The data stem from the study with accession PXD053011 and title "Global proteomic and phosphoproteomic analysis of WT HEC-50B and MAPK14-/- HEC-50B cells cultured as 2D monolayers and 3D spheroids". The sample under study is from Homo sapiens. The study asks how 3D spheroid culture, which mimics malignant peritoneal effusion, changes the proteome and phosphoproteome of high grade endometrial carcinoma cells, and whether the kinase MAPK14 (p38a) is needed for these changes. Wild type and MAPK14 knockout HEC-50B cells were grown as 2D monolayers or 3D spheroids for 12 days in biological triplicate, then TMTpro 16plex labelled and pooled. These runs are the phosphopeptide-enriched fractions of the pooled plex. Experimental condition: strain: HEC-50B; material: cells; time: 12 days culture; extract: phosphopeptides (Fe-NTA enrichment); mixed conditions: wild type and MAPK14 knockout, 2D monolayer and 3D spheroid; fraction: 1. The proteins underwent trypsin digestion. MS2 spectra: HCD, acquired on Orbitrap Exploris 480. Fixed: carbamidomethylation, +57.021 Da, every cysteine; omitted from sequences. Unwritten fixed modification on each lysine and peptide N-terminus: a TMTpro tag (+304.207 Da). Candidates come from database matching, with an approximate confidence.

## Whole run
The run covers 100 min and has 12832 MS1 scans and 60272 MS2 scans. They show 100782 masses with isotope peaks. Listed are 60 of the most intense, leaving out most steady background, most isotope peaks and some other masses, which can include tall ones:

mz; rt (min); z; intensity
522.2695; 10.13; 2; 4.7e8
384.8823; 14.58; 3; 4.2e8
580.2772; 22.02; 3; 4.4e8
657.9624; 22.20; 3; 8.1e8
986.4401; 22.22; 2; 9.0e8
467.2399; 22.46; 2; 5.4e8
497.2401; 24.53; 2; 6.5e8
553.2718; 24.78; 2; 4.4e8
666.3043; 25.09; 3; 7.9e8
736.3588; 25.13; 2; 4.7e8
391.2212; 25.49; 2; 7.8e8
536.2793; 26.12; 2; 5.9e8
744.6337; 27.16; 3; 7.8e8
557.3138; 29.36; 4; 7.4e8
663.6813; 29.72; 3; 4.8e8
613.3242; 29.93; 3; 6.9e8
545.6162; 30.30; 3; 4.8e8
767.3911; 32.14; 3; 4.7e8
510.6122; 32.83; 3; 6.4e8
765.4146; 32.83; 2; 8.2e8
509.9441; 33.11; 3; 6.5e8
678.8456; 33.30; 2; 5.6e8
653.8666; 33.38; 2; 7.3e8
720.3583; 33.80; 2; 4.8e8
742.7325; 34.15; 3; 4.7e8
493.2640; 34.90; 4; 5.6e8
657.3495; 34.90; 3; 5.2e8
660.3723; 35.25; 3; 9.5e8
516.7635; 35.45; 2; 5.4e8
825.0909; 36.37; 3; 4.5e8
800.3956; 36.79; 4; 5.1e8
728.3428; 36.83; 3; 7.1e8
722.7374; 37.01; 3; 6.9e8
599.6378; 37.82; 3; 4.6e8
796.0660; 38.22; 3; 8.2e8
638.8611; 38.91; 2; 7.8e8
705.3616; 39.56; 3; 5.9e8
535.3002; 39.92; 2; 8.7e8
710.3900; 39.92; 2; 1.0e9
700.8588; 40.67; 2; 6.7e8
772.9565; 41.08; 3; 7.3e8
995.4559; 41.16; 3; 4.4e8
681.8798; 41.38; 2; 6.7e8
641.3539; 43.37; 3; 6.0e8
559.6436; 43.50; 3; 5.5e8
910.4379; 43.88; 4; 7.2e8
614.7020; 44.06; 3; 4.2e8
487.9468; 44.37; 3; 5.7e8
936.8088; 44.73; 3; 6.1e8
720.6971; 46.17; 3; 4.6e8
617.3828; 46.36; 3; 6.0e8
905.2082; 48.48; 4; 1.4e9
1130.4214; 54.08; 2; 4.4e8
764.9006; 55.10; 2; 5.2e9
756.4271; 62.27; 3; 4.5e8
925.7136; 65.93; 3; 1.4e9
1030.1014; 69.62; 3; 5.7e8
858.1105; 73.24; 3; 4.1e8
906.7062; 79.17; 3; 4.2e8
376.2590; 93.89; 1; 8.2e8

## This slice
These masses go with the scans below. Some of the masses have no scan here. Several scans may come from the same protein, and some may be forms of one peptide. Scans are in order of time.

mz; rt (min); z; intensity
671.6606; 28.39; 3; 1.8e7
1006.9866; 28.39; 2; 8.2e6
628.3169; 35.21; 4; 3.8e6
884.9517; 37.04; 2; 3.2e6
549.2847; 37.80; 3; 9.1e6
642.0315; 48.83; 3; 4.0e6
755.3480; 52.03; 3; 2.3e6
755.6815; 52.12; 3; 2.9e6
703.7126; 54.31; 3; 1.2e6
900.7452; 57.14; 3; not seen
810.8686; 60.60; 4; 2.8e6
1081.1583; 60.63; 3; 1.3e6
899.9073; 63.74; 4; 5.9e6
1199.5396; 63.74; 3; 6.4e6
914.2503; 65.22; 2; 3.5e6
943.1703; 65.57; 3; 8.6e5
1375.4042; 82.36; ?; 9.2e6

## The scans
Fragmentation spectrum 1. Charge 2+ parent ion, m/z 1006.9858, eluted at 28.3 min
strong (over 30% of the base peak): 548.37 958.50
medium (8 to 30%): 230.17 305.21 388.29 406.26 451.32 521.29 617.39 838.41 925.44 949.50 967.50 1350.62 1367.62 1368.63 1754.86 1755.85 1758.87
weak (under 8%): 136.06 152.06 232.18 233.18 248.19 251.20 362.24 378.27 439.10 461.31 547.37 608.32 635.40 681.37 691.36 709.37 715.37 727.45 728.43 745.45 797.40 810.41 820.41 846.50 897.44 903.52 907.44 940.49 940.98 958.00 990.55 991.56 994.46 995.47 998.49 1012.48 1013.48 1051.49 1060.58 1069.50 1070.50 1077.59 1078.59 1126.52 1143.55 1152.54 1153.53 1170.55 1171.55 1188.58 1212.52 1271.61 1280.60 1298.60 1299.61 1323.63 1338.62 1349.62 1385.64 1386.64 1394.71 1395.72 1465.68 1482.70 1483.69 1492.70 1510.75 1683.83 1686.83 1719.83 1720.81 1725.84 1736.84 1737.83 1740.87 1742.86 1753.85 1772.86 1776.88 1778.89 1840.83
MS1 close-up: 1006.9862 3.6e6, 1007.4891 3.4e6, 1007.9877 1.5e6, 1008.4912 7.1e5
Candidate: TDSTESSGTQS[+79.9663]PK
Reliability: almost certain, 99%
From: Adenomatous polyposis coli protein (APC, P25054)
Ion assignments:
- 451.32: y1
- 548.37: y2
- 715.37: y3
- 406.26: b1
- 521.29: b2
- 608.32: b3
- 709.37: b4
- 838.41: b5
- 925.44: b6
- 1012.48: b7
- 1069.50: b8
- 1170.55: b9
- 1298.60: b10
- 617.39: y3-H3PO4
- 745.45: y4-H3PO4
- 846.50: y5-H3PO4
- 903.52: y6-H3PO4
- 990.55: y7-H3PO4
- 1077.59: y8-H3PO4
- 1394.71: y11-H3PO4
- 691.36: b4-H2O
- 820.41: b5-H2O
- 907.44: b6-H2O
- 994.46: b7-H2O
- 1051.49: b8-H2O
- 1152.54: b9-H2O
- 1280.60: b10-H2O
- 1367.62: b11-H3PO4
- 378.27: a1
- 681.37: a4
- 810.41: a5
- 897.44: a6
- 958.00: precursor-H3PO4(2+)
- 305.21: cleaved tag
- 991.56: y7-H3PO4 iso1
- 995.47: b7-H2O iso1
- 1078.59: y8-H3PO4 iso1
- 1171.55: b9 iso1

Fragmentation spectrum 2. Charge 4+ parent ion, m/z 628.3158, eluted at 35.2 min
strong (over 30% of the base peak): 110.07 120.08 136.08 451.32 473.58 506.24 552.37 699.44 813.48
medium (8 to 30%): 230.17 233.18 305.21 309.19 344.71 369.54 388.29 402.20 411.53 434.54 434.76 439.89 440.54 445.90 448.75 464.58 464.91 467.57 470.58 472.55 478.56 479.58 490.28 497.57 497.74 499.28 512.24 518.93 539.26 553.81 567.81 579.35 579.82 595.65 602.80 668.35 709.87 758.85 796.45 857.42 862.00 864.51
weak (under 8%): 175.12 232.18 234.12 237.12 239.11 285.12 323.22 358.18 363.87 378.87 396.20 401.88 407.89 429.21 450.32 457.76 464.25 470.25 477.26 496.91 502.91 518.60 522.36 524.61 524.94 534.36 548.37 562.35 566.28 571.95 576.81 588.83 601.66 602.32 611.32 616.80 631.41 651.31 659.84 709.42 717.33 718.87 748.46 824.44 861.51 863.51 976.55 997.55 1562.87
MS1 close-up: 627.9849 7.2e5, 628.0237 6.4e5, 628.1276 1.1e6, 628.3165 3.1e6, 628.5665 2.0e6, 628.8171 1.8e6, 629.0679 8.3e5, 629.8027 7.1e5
Candidate: RSS[+79.9663]AAHTHSNTYNFTK
Reliability: more likely than not, 65%
Other candidates: RS[+79.9663]SAAHTHSNTYNFTK (less likely, 30%)
From: Adenomatous polyposis coli protein (APC, P25054)
Ion assignments for the first candidate:
- 451.32: y1
- 552.37: y2
- 699.44: y3
- 813.48: y4
- 976.55: y5
- 358.18: b3(2+)
- 857.42: b5
- 429.21: b5(2+)
- 497.74: b6(2+)
- 616.80: b8(2+)
- 411.53: b8(3+)
- 440.54: b9(3+)
- 717.33: b10(2+)
- 478.56: b10(3+)
- 512.24: b11(3+)
- 534.36: y2-H2O
- 796.45: y4-NH3
- 309.19: b3-H3PO4(2+)
- 344.71: b4-H3PO4(2+)
- 448.75: b6-H3PO4(2+)
- 997.55: b7-H3PO4
- 499.28: b7-H3PO4(2+)
- 539.26: b7-H2O(2+)
- 567.81: b8-H3PO4(2+)
- 611.32: b9-H3PO4(2+)
- 651.31: b9-H2O(2+)
- 668.35: b10-H3PO4(2+)
- 718.87: b11-H3PO4(2+)
- 758.85: b11-H2O(2+)
- 239.11: internal HT
- 110.07: imm(H)
- 120.08: imm(F)
- 136.08: imm(Y)
- 305.21: cleaved tag

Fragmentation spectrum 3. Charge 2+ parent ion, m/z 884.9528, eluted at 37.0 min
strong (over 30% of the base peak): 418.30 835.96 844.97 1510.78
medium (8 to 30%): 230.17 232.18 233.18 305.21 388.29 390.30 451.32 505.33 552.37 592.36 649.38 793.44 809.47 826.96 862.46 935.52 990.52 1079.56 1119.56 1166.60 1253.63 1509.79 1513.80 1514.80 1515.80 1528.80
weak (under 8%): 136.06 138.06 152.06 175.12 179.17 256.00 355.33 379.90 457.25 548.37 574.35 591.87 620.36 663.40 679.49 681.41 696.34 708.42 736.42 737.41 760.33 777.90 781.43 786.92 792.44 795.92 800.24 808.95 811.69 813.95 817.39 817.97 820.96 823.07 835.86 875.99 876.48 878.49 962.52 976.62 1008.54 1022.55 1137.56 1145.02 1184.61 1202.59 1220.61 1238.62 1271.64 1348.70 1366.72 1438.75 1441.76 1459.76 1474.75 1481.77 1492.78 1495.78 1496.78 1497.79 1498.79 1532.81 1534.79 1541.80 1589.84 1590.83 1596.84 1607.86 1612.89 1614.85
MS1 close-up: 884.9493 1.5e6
Candidate: LSSGSGS[+79.9663]QETK
Reliability: almost certain, 99%
From: Serine/threonine-protein kinase OSR1 (OXSR1, O95747)
Ion assignments:
- 451.32: y1
- 552.37: y2
- 681.41: y3
- 809.47: y4
- 418.30: b1
- 505.33: b2
- 592.36: b3
- 649.38: b4
- 736.42: b5
- 793.44: b6
- 663.40: y3-H2O
- 792.44: y4-NH3
- 878.49: y5-H3PO4
- 935.52: y6-H3PO4
- 1022.55: y7-H3PO4
- 1079.56: y8-H3PO4
- 1166.60: y9-H3PO4
- 1253.63: y10-H3PO4
- 574.35: b3-H2O
- 862.46: b7-H3PO4
- 990.52: b8-H3PO4
- 1119.56: b9-H3PO4
- 1220.61: b10-H3PO4
- 390.30: a1
- 708.42: a5
- 835.96: precursor-H3PO4(2+)
- 305.21: cleaved tag

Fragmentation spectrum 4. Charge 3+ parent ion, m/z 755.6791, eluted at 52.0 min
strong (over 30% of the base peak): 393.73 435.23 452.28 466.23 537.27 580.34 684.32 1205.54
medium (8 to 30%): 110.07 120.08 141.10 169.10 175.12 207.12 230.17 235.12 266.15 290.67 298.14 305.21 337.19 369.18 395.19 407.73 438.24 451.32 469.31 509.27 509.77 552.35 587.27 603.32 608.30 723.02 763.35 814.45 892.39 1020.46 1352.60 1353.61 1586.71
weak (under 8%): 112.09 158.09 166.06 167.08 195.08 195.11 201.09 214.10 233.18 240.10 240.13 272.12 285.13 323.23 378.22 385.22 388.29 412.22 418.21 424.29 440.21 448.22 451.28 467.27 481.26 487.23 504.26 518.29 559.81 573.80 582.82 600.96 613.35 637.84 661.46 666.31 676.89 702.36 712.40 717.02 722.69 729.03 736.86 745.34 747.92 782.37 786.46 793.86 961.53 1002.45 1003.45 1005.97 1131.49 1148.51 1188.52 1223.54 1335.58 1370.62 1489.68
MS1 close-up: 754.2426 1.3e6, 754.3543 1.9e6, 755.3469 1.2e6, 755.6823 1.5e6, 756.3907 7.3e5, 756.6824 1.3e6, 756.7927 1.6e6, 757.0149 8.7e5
Candidate: FQPHFGQQECVS[+79.9663]PYR selected as M+1
Reliability: almost certain, 99%
From: Adenomatous polyposis coli protein (APC, P25054)
Ion assignments:
- 175.12: y1
- 435.23: y3
- 452.28: b1
- 580.34: b2
- 814.45: b4
- 407.73: b4(2+)
- 961.53: b5
- 481.26: b5(2+)
- 509.77: b6(2+)
- 573.80: b7(2+)
- 637.84: b8(2+)
- 702.36: b9(2+)
- 782.37: b10(2+)
- 158.09: y1-NH3
- 418.21: y3-NH3
- 504.26: y4-H3PO4
- 603.32: y5-H3PO4
- 763.35: y6-H3PO4
- 892.39: y7-H3PO4
- 1020.46: y8-H3PO4
- 1148.51: y9-H3PO4
- 1205.54: y10-H3PO4
- 1352.60: y11-H3PO4
- 1489.68: y12-H3PO4
- 745.34: y12-H3PO4(2+)
- 1586.71: y13-H3PO4
- 793.86: y13-H3PO4(2+)
- 424.29: a1
- 552.35: a2
- 786.46: a4
- 722.69: precursor-H3PO4(3+)
- 207.12: internal PH-CO
- 235.12: internal PH
- 285.13: internal HF
- 110.07: imm(H)
- 112.09: imm(R-NH3)
- 120.08: imm(F)
- 305.21: cleaved tag
- 723.02: precursor-H3PO4(3+) iso1
- 1353.61: y11-H3PO4 iso1

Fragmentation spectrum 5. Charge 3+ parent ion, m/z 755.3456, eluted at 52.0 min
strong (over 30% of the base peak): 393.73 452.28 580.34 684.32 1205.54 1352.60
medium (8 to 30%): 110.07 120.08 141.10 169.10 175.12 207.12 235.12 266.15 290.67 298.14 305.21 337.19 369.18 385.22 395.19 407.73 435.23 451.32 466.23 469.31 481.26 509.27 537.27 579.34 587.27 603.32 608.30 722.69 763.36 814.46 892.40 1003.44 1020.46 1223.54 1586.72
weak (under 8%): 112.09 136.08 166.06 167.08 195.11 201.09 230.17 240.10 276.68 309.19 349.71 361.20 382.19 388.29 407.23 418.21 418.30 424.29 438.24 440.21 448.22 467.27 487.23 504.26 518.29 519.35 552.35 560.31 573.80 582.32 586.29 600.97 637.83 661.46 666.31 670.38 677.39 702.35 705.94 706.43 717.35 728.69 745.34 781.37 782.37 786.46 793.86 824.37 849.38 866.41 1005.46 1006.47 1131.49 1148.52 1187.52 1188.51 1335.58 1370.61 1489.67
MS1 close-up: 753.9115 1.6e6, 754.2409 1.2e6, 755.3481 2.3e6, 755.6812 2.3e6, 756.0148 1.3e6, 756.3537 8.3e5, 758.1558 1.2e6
Candidate: FQPHFGQQECVS[+79.9663]PYR
Reliability: almost certain, 99%
From: Adenomatous polyposis coli protein (APC, P25054)
Ion assignments:
- 175.12: y1
- 435.23: y3
- 452.28: b1
- 580.34: b2
- 677.39: b3
- 814.46: b4
- 407.73: b4(2+)
- 481.26: b5(2+)
- 573.80: b7(2+)
- 637.83: b8(2+)
- 702.35: b9(2+)
- 782.37: b10(2+)
- 418.21: y3-NH3
- 504.26: y4-H3PO4
- 603.32: y5-H3PO4
- 763.36: y6-H3PO4
- 892.40: y7-H3PO4
- 1020.46: y8-H3PO4
- 1148.52: y9-H3PO4
- 1205.54: y10-H3PO4
- 1352.60: y11-H3PO4
- 1489.67: y12-H3PO4
- 745.34: y12-H3PO4(2+)
- 1586.72: y13-H3PO4
- 793.86: y13-H3PO4(2+)
- 866.41: b12-H3PO4(2+)
- 424.29: a1
- 552.35: a2
- 786.46: a4
- 722.69: precursor-H3PO4(3+)
- 207.12: internal PH-CO
- 235.12: internal PH
- 382.19: internal PHF
- 110.07: imm(H)
- 112.09: imm(R-NH3)
- 120.08: imm(F)
- 136.08: imm(Y)
- 305.21: cleaved tag

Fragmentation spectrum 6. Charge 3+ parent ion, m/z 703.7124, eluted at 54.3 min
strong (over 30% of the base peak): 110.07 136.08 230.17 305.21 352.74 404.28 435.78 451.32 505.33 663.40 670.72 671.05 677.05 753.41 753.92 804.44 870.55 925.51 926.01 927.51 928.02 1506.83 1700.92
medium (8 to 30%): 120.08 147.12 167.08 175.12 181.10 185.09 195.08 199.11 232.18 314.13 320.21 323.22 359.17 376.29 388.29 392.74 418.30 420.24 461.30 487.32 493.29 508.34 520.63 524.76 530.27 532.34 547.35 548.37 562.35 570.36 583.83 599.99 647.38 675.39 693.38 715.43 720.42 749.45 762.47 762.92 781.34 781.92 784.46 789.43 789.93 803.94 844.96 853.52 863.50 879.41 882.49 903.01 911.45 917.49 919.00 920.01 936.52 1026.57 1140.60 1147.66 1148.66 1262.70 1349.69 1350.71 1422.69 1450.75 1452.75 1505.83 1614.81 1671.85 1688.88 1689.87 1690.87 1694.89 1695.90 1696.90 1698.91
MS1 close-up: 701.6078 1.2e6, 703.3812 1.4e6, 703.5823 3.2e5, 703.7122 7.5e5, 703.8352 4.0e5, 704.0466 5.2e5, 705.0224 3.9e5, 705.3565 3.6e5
Candidate: VTPFNYNPS[+79.9663]PRK selected as M+1
Reliability: almost certain, 99%
From: Adenomatous polyposis coli protein (APC, P25054)
Ion assignments:
- 451.32: y1
- 352.74: y3(2+)
- 404.28: b1
- 505.33: b2
- 749.45: b4
- 863.50: b5
- 1026.57: b6
- 1140.60: b7
- 870.55: y5-H3PO4
- 435.78: y5-H3PO4(2+)
- 1147.66: y7-H3PO4
- 1505.83: y10-H3PO4
- 753.41: y10-H3PO4(2+)
- 803.94: y11-H3PO4(2+)
- 487.32: b2-H2O
- 376.29: a1
- 670.72: precursor-H3PO4(3+)
- 359.17: internal PFN
- 120.08: imm(F)
- 136.08: imm(Y)
- 305.21: cleaved tag
- 671.05: precursor-H3PO4(3+) iso1
- 753.92: y10-H3PO4(2+) iso1
- 804.44: y11-H3PO4(2+) iso1
- 1148.66: y7-H3PO4 iso1
- 1506.83: y10-H3PO4 iso1

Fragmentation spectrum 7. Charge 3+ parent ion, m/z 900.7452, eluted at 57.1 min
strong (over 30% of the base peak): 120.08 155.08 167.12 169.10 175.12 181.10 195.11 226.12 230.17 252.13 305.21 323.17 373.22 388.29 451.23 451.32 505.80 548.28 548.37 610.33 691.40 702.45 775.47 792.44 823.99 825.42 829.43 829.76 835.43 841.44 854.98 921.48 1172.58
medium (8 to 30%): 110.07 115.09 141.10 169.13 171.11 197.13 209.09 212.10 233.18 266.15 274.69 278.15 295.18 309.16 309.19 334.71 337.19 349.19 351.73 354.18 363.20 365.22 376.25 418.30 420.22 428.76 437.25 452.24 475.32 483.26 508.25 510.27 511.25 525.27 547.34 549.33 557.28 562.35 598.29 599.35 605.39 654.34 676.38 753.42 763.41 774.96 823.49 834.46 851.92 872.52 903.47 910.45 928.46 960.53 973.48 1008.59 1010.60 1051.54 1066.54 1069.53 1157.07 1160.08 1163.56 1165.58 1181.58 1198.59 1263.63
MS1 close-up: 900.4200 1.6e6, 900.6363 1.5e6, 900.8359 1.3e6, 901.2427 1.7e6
Candidate: LEESASFESLS[+79.9663]PSSRPAS[+79.9663]PTR selected as M+1
Reliability: less likely, 25%
Other candidates: LEESASFESLSPSS[+79.9663]RPAS[+79.9663]PTR selected as M+1 (less likely, 10%); LEESASFES[+79.9663]LSPSSRPAS[+79.9663]PTR selected as M+1 (less likely, 10%); LEESASFESLSPS[+79.9663]SRPAS[+79.9663]PTR selected as M+1 (less likely, 10%)
From: Adenomatous polyposis coli protein (APC, P25054), if the peptide is right
Ion assignments for the first candidate:
- 175.12: y1
- 373.22: y3
- 418.30: b1
- 547.34: b2
- 676.38: b3
- 763.41: b4
- 834.46: b5
- 921.48: b6
- 610.33: y6-H3PO4
- 903.47: b6-H2O
- 1163.56: b19-H3PO4(2+)
- 120.08: imm(F)
- 305.21: cleaved tag

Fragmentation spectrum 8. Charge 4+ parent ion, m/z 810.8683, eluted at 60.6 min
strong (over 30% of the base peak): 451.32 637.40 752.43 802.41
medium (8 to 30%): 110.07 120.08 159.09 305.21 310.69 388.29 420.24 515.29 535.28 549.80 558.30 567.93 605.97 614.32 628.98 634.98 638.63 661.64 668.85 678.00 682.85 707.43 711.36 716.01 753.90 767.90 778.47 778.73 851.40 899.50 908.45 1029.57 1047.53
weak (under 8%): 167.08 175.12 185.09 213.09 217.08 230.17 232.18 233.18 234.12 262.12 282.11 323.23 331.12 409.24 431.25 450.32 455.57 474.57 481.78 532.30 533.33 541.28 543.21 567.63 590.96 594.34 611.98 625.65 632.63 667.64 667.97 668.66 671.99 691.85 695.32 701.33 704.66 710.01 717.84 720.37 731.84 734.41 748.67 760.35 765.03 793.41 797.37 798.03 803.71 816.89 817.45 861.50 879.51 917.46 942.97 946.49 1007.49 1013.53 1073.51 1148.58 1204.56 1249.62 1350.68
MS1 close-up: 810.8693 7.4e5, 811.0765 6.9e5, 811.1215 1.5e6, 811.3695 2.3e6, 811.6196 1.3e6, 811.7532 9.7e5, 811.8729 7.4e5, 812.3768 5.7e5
Candidate: DIQRPDS[+79.9663]EHGLS[+79.9663]PDSENFDWK
Reliability: highly likely, 90%
Other candidates: DIQRPDS[+79.9663]EHGLSPDS[+79.9663]ENFDWK (less likely, 5%)
From: Adenomatous polyposis coli protein (APC, P25054)
Ion assignments for the first candidate:
- 451.32: y1
- 637.40: y2
- 752.43: y3
- 899.50: y4
- 1013.53: y5
- 420.24: b1
- 533.33: b2
- 409.24: b4(2+)
- 1029.57: b6
- 515.29: b6(2+)
- 731.84: b9(2+)
- 760.35: b10(2+)
- 816.89: b11(2+)
- 310.69: y2-NH3(2+)
- 734.41: y3-H2O
- 549.80: b7-H3PO4(2+)
- 614.32: b8-H3PO4(2+)
- 682.85: b9-H3PO4(2+)
- 711.36: b10-H3PO4(2+)
- 767.90: b11-H3PO4(2+)
- 851.40: b12-H3PO4(2+)
- 185.09: internal PD-CO
- 213.09: internal PD
- 217.08: internal SE
- 234.12: internal NF-CO
- 262.12: internal NF
- 331.12: internal SEN
- 543.21: internal PDSEN
- 110.07: imm(H)
- 120.08: imm(F)
- 159.09: imm(W)
- 305.21: cleaved tag
Another precursor seems to contribute: TTSIATTTTTTTESVEEVVR (3+), giving y1 175.12, b3 594.34, b4 707.43, b6 879.51, y8 946.49, y9 1047.53, y10 1148.58, y12 1350.68

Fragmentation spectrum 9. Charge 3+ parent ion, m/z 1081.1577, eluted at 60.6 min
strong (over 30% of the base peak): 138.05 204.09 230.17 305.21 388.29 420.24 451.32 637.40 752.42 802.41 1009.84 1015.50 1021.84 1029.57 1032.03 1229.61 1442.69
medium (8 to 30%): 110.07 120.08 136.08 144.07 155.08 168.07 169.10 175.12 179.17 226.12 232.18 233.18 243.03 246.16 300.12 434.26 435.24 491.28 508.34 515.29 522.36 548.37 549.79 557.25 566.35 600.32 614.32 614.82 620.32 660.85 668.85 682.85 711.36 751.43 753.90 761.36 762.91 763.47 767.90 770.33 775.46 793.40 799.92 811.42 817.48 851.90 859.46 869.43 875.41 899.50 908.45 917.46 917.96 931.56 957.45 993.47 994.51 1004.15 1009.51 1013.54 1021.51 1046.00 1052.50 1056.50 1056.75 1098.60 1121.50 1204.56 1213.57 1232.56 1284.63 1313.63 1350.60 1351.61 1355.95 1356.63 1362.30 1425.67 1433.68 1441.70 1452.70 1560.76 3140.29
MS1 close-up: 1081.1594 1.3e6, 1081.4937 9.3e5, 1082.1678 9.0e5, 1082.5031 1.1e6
Candidate: DIQRPDS[+79.9663]EHGLS[+79.9663]PDSENFDWK selected as M+1
Reliability: almost certain, 98%
From: Adenomatous polyposis coli protein (APC, P25054)
Ion assignments:
- 451.32: y1
- 637.40: y2
- 752.42: y3
- 899.50: y4
- 1013.54: y5
- 1229.61: y7
- 1441.70: y9
- 420.24: b1
- 817.48: b4
- 1029.57: b6
- 515.29: b6(2+)
- 1098.60: b7-H3PO4
- 549.79: b7-H3PO4(2+)
- 614.32: b8-H3PO4(2+)
- 682.85: b9-H3PO4(2+)
- 711.36: b10-H3PO4(2+)
- 767.90: b11-H3PO4(2+)
- 957.45: b14-H3PO4(2+)
- 300.12: internal PDS
- 110.07: imm(H)
- 120.08: imm(F)
- 305.21: cleaved tag
- 614.82: b8-H3PO4(2+) iso1
- 1442.69: y9 iso1

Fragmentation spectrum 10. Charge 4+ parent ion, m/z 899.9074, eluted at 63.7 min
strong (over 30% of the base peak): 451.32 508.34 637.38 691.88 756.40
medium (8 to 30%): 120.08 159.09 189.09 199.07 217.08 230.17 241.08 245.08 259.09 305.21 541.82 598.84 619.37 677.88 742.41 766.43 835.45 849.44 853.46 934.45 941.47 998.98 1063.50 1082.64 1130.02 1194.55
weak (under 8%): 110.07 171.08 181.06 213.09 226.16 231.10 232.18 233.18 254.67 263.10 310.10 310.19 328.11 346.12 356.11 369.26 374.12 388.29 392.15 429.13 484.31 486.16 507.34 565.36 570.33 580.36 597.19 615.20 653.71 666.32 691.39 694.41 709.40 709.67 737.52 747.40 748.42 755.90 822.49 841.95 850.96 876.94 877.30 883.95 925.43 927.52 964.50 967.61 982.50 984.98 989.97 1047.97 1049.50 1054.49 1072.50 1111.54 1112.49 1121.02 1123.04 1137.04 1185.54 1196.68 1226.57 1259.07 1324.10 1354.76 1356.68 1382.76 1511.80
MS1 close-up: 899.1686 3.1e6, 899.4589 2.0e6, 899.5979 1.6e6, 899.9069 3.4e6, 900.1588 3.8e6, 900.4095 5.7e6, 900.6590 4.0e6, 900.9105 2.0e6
Candidate: KTEDGGWEWS[+79.9663]DDEFDEESEEGK
Reliability: almost certain, 99%
From: Serine/threonine-protein kinase OSR1 (OXSR1, O95747)
Ion assignments:
- 451.32: y1
- 226.16: y1(2+)
- 508.34: y2
- 254.67: y2(2+)
- 637.38: y3
- 766.43: y4
- 853.46: y5
- 982.50: y6
- 1111.54: y7
- 1226.57: y8
- 737.52: b1
- 369.26: b1(2+)
- 967.61: b3
- 484.31: b3(2+)
- 1082.64: b4
- 541.82: b4(2+)
- 570.33: b5(2+)
- 1196.68: b6
- 598.84: b6(2+)
- 1382.76: b7
- 691.88: b7(2+)
- 1511.80: b8
- 756.40: b8(2+)
- 849.44: b9(2+)
- 1047.97: b12(2+)
- 1112.49: b13(2+)
- 619.37: y3-H2O
- 310.19: y3-H2O(2+)
- 748.42: y4-H2O
- 835.45: y5-H2O
- 964.50: y6-H2O
- 747.40: b8-H2O(2+)
- 883.95: b10-H3PO4(2+)
- 941.47: b11-H3PO4(2+)
- 998.98: b12-H3PO4(2+)
- 1063.50: b13-H3PO4(2+)
- 1137.04: b14-H3PO4(2+)
- 1194.55: b15-H3PO4(2+)
- 1259.07: b16-H3PO4(2+)
- 1354.76: a7
- 189.09: internal ES-CO
- 199.07: internal ES-H2O
- 213.09: internal TE-H2O
- 217.08: internal ES
- 231.10: internal TE
- 241.08: internal EE-H2O
- 245.08: internal ED
- 259.09: internal EE
- 263.10: internal FD
- 328.11: internal TED-H2O
- 346.12: internal TED
- 356.11: internal DEE-H2O
- 374.12: internal DEE
- 392.15: internal DEF
- 120.08: imm(F)
- 159.09: imm(W)
- 305.21: cleaved tag

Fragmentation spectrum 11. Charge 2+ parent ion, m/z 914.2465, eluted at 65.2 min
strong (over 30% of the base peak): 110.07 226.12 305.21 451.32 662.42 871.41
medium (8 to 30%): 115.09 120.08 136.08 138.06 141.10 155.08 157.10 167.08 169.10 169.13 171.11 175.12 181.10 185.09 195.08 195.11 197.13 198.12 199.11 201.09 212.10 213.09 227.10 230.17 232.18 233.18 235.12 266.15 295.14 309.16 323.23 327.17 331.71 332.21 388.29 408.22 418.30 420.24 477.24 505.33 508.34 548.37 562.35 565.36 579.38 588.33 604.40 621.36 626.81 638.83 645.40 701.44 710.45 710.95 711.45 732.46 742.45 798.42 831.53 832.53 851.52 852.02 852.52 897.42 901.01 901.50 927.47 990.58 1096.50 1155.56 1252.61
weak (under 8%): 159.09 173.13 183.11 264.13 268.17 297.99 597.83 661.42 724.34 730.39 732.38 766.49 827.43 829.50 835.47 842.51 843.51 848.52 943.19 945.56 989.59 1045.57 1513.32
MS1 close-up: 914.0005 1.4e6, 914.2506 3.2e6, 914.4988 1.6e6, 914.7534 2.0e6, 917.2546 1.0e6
Candidate: unknown

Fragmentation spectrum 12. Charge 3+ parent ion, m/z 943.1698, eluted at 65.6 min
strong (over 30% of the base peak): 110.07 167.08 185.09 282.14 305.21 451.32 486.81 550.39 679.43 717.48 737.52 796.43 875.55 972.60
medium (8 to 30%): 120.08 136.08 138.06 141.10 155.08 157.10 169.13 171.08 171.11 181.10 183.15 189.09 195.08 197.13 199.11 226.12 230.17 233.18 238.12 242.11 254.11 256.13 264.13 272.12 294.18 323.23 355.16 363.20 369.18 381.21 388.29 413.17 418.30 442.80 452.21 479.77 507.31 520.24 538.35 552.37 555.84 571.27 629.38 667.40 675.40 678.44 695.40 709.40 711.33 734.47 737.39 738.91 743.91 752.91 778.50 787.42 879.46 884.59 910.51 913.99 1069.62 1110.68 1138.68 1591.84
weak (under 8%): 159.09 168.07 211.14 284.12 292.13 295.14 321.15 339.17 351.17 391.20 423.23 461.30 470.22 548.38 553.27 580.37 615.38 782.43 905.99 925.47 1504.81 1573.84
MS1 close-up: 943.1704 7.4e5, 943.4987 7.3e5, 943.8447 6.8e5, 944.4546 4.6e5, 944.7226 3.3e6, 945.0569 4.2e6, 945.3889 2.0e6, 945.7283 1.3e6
Candidate: KFPEFCSSPS[+79.9663]PPVEVK
Reliability: almost certain, 98%
From: Integrator complex subunit 3 (INTS3, Q68E01)
Ion assignments:
- 451.32: y1
- 550.39: y2
- 679.43: y3
- 778.50: y4
- 875.55: y5
- 972.60: y6
- 486.81: y6(2+)
- 737.52: b1
- 884.59: b2
- 442.80: b2(2+)
- 1110.68: b4
- 555.84: b4(2+)
- 629.38: b5(2+)
- 709.40: b6(2+)
- 1504.81: b7
- 752.91: b7(2+)
- 1591.84: b8
- 796.43: b8(2+)
- 1138.68: y8-H3PO4
- 743.91: b7-H2O(2+)
- 1573.84: b8-H2O
- 787.42: b8-H2O(2+)
- 879.46: b10-H3PO4(2+)
- 910.51: precursor-H3PO4(3+)
- 254.11: internal SSP-H2O
- 272.12: internal SSP
- 294.18: internal PPV
- 423.23: internal PPVE
- 120.08: imm(F)
- 305.21: cleaved tag

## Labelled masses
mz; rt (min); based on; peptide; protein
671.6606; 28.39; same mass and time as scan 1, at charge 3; TDSTESSGTQS[+79.9663]PK; APC
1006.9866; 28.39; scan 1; TDSTESSGTQS[+79.9663]PK; APC
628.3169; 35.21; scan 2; RSS[+79.9663]AAHTHSNTYNFTK (site uncertain); APC
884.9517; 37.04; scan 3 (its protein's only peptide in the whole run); LSSGSGS[+79.9663]QETK; OXSR1 (rests on one peptide)
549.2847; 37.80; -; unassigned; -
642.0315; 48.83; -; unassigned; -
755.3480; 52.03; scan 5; FQPHFGQQECVS[+79.9663]PYR; APC
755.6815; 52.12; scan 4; FQPHFGQQECVS[+79.9663]PYR selected as M+1; APC
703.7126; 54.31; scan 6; VTPFNYNPS[+79.9663]PRK selected as M+1; APC
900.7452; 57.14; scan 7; LEESASFESLS[+79.9663]PSSRPAS[+79.9663]PTR selected as M+1 (only a guess); APC, if the peptide is right
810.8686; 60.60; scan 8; DIQRPDS[+79.9663]EHGLS[+79.9663]PDSENFDWK (site uncertain); APC
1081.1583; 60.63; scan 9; DIQRPDS[+79.9663]EHGLS[+79.9663]PDSENFDWK selected as M+1; APC
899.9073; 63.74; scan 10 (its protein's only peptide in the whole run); KTEDGGWEWS[+79.9663]DDEFDEESEEGK; OXSR1 (rests on one peptide)
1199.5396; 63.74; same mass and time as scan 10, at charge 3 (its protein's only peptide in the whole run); KTEDGGWEWS[+79.9663]DDEFDEESEEGK; OXSR1 (rests on one peptide)
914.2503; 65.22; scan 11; unassigned; -
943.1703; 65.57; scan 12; KFPEFCSSPS[+79.9663]PPVEVK; INTS3
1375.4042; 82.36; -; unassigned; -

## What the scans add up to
- Scans 1, 2, 4, 5, 6, 8 and 9: 5 peptides of Adenomatous polyposis coli protein (APC, P25054). These scans cover residues 924-939, 1089-1103, 2082-2102, 2781-2792 and 2820-2832 of its 2843 residues. Scan 7 may belong here too.
- Scans 3 and 10: 2 peptides of Serine/threonine-protein kinase OSR1 (OXSR1, O95747). These scans cover residues 330-351 and 421-431 of its 527 residues.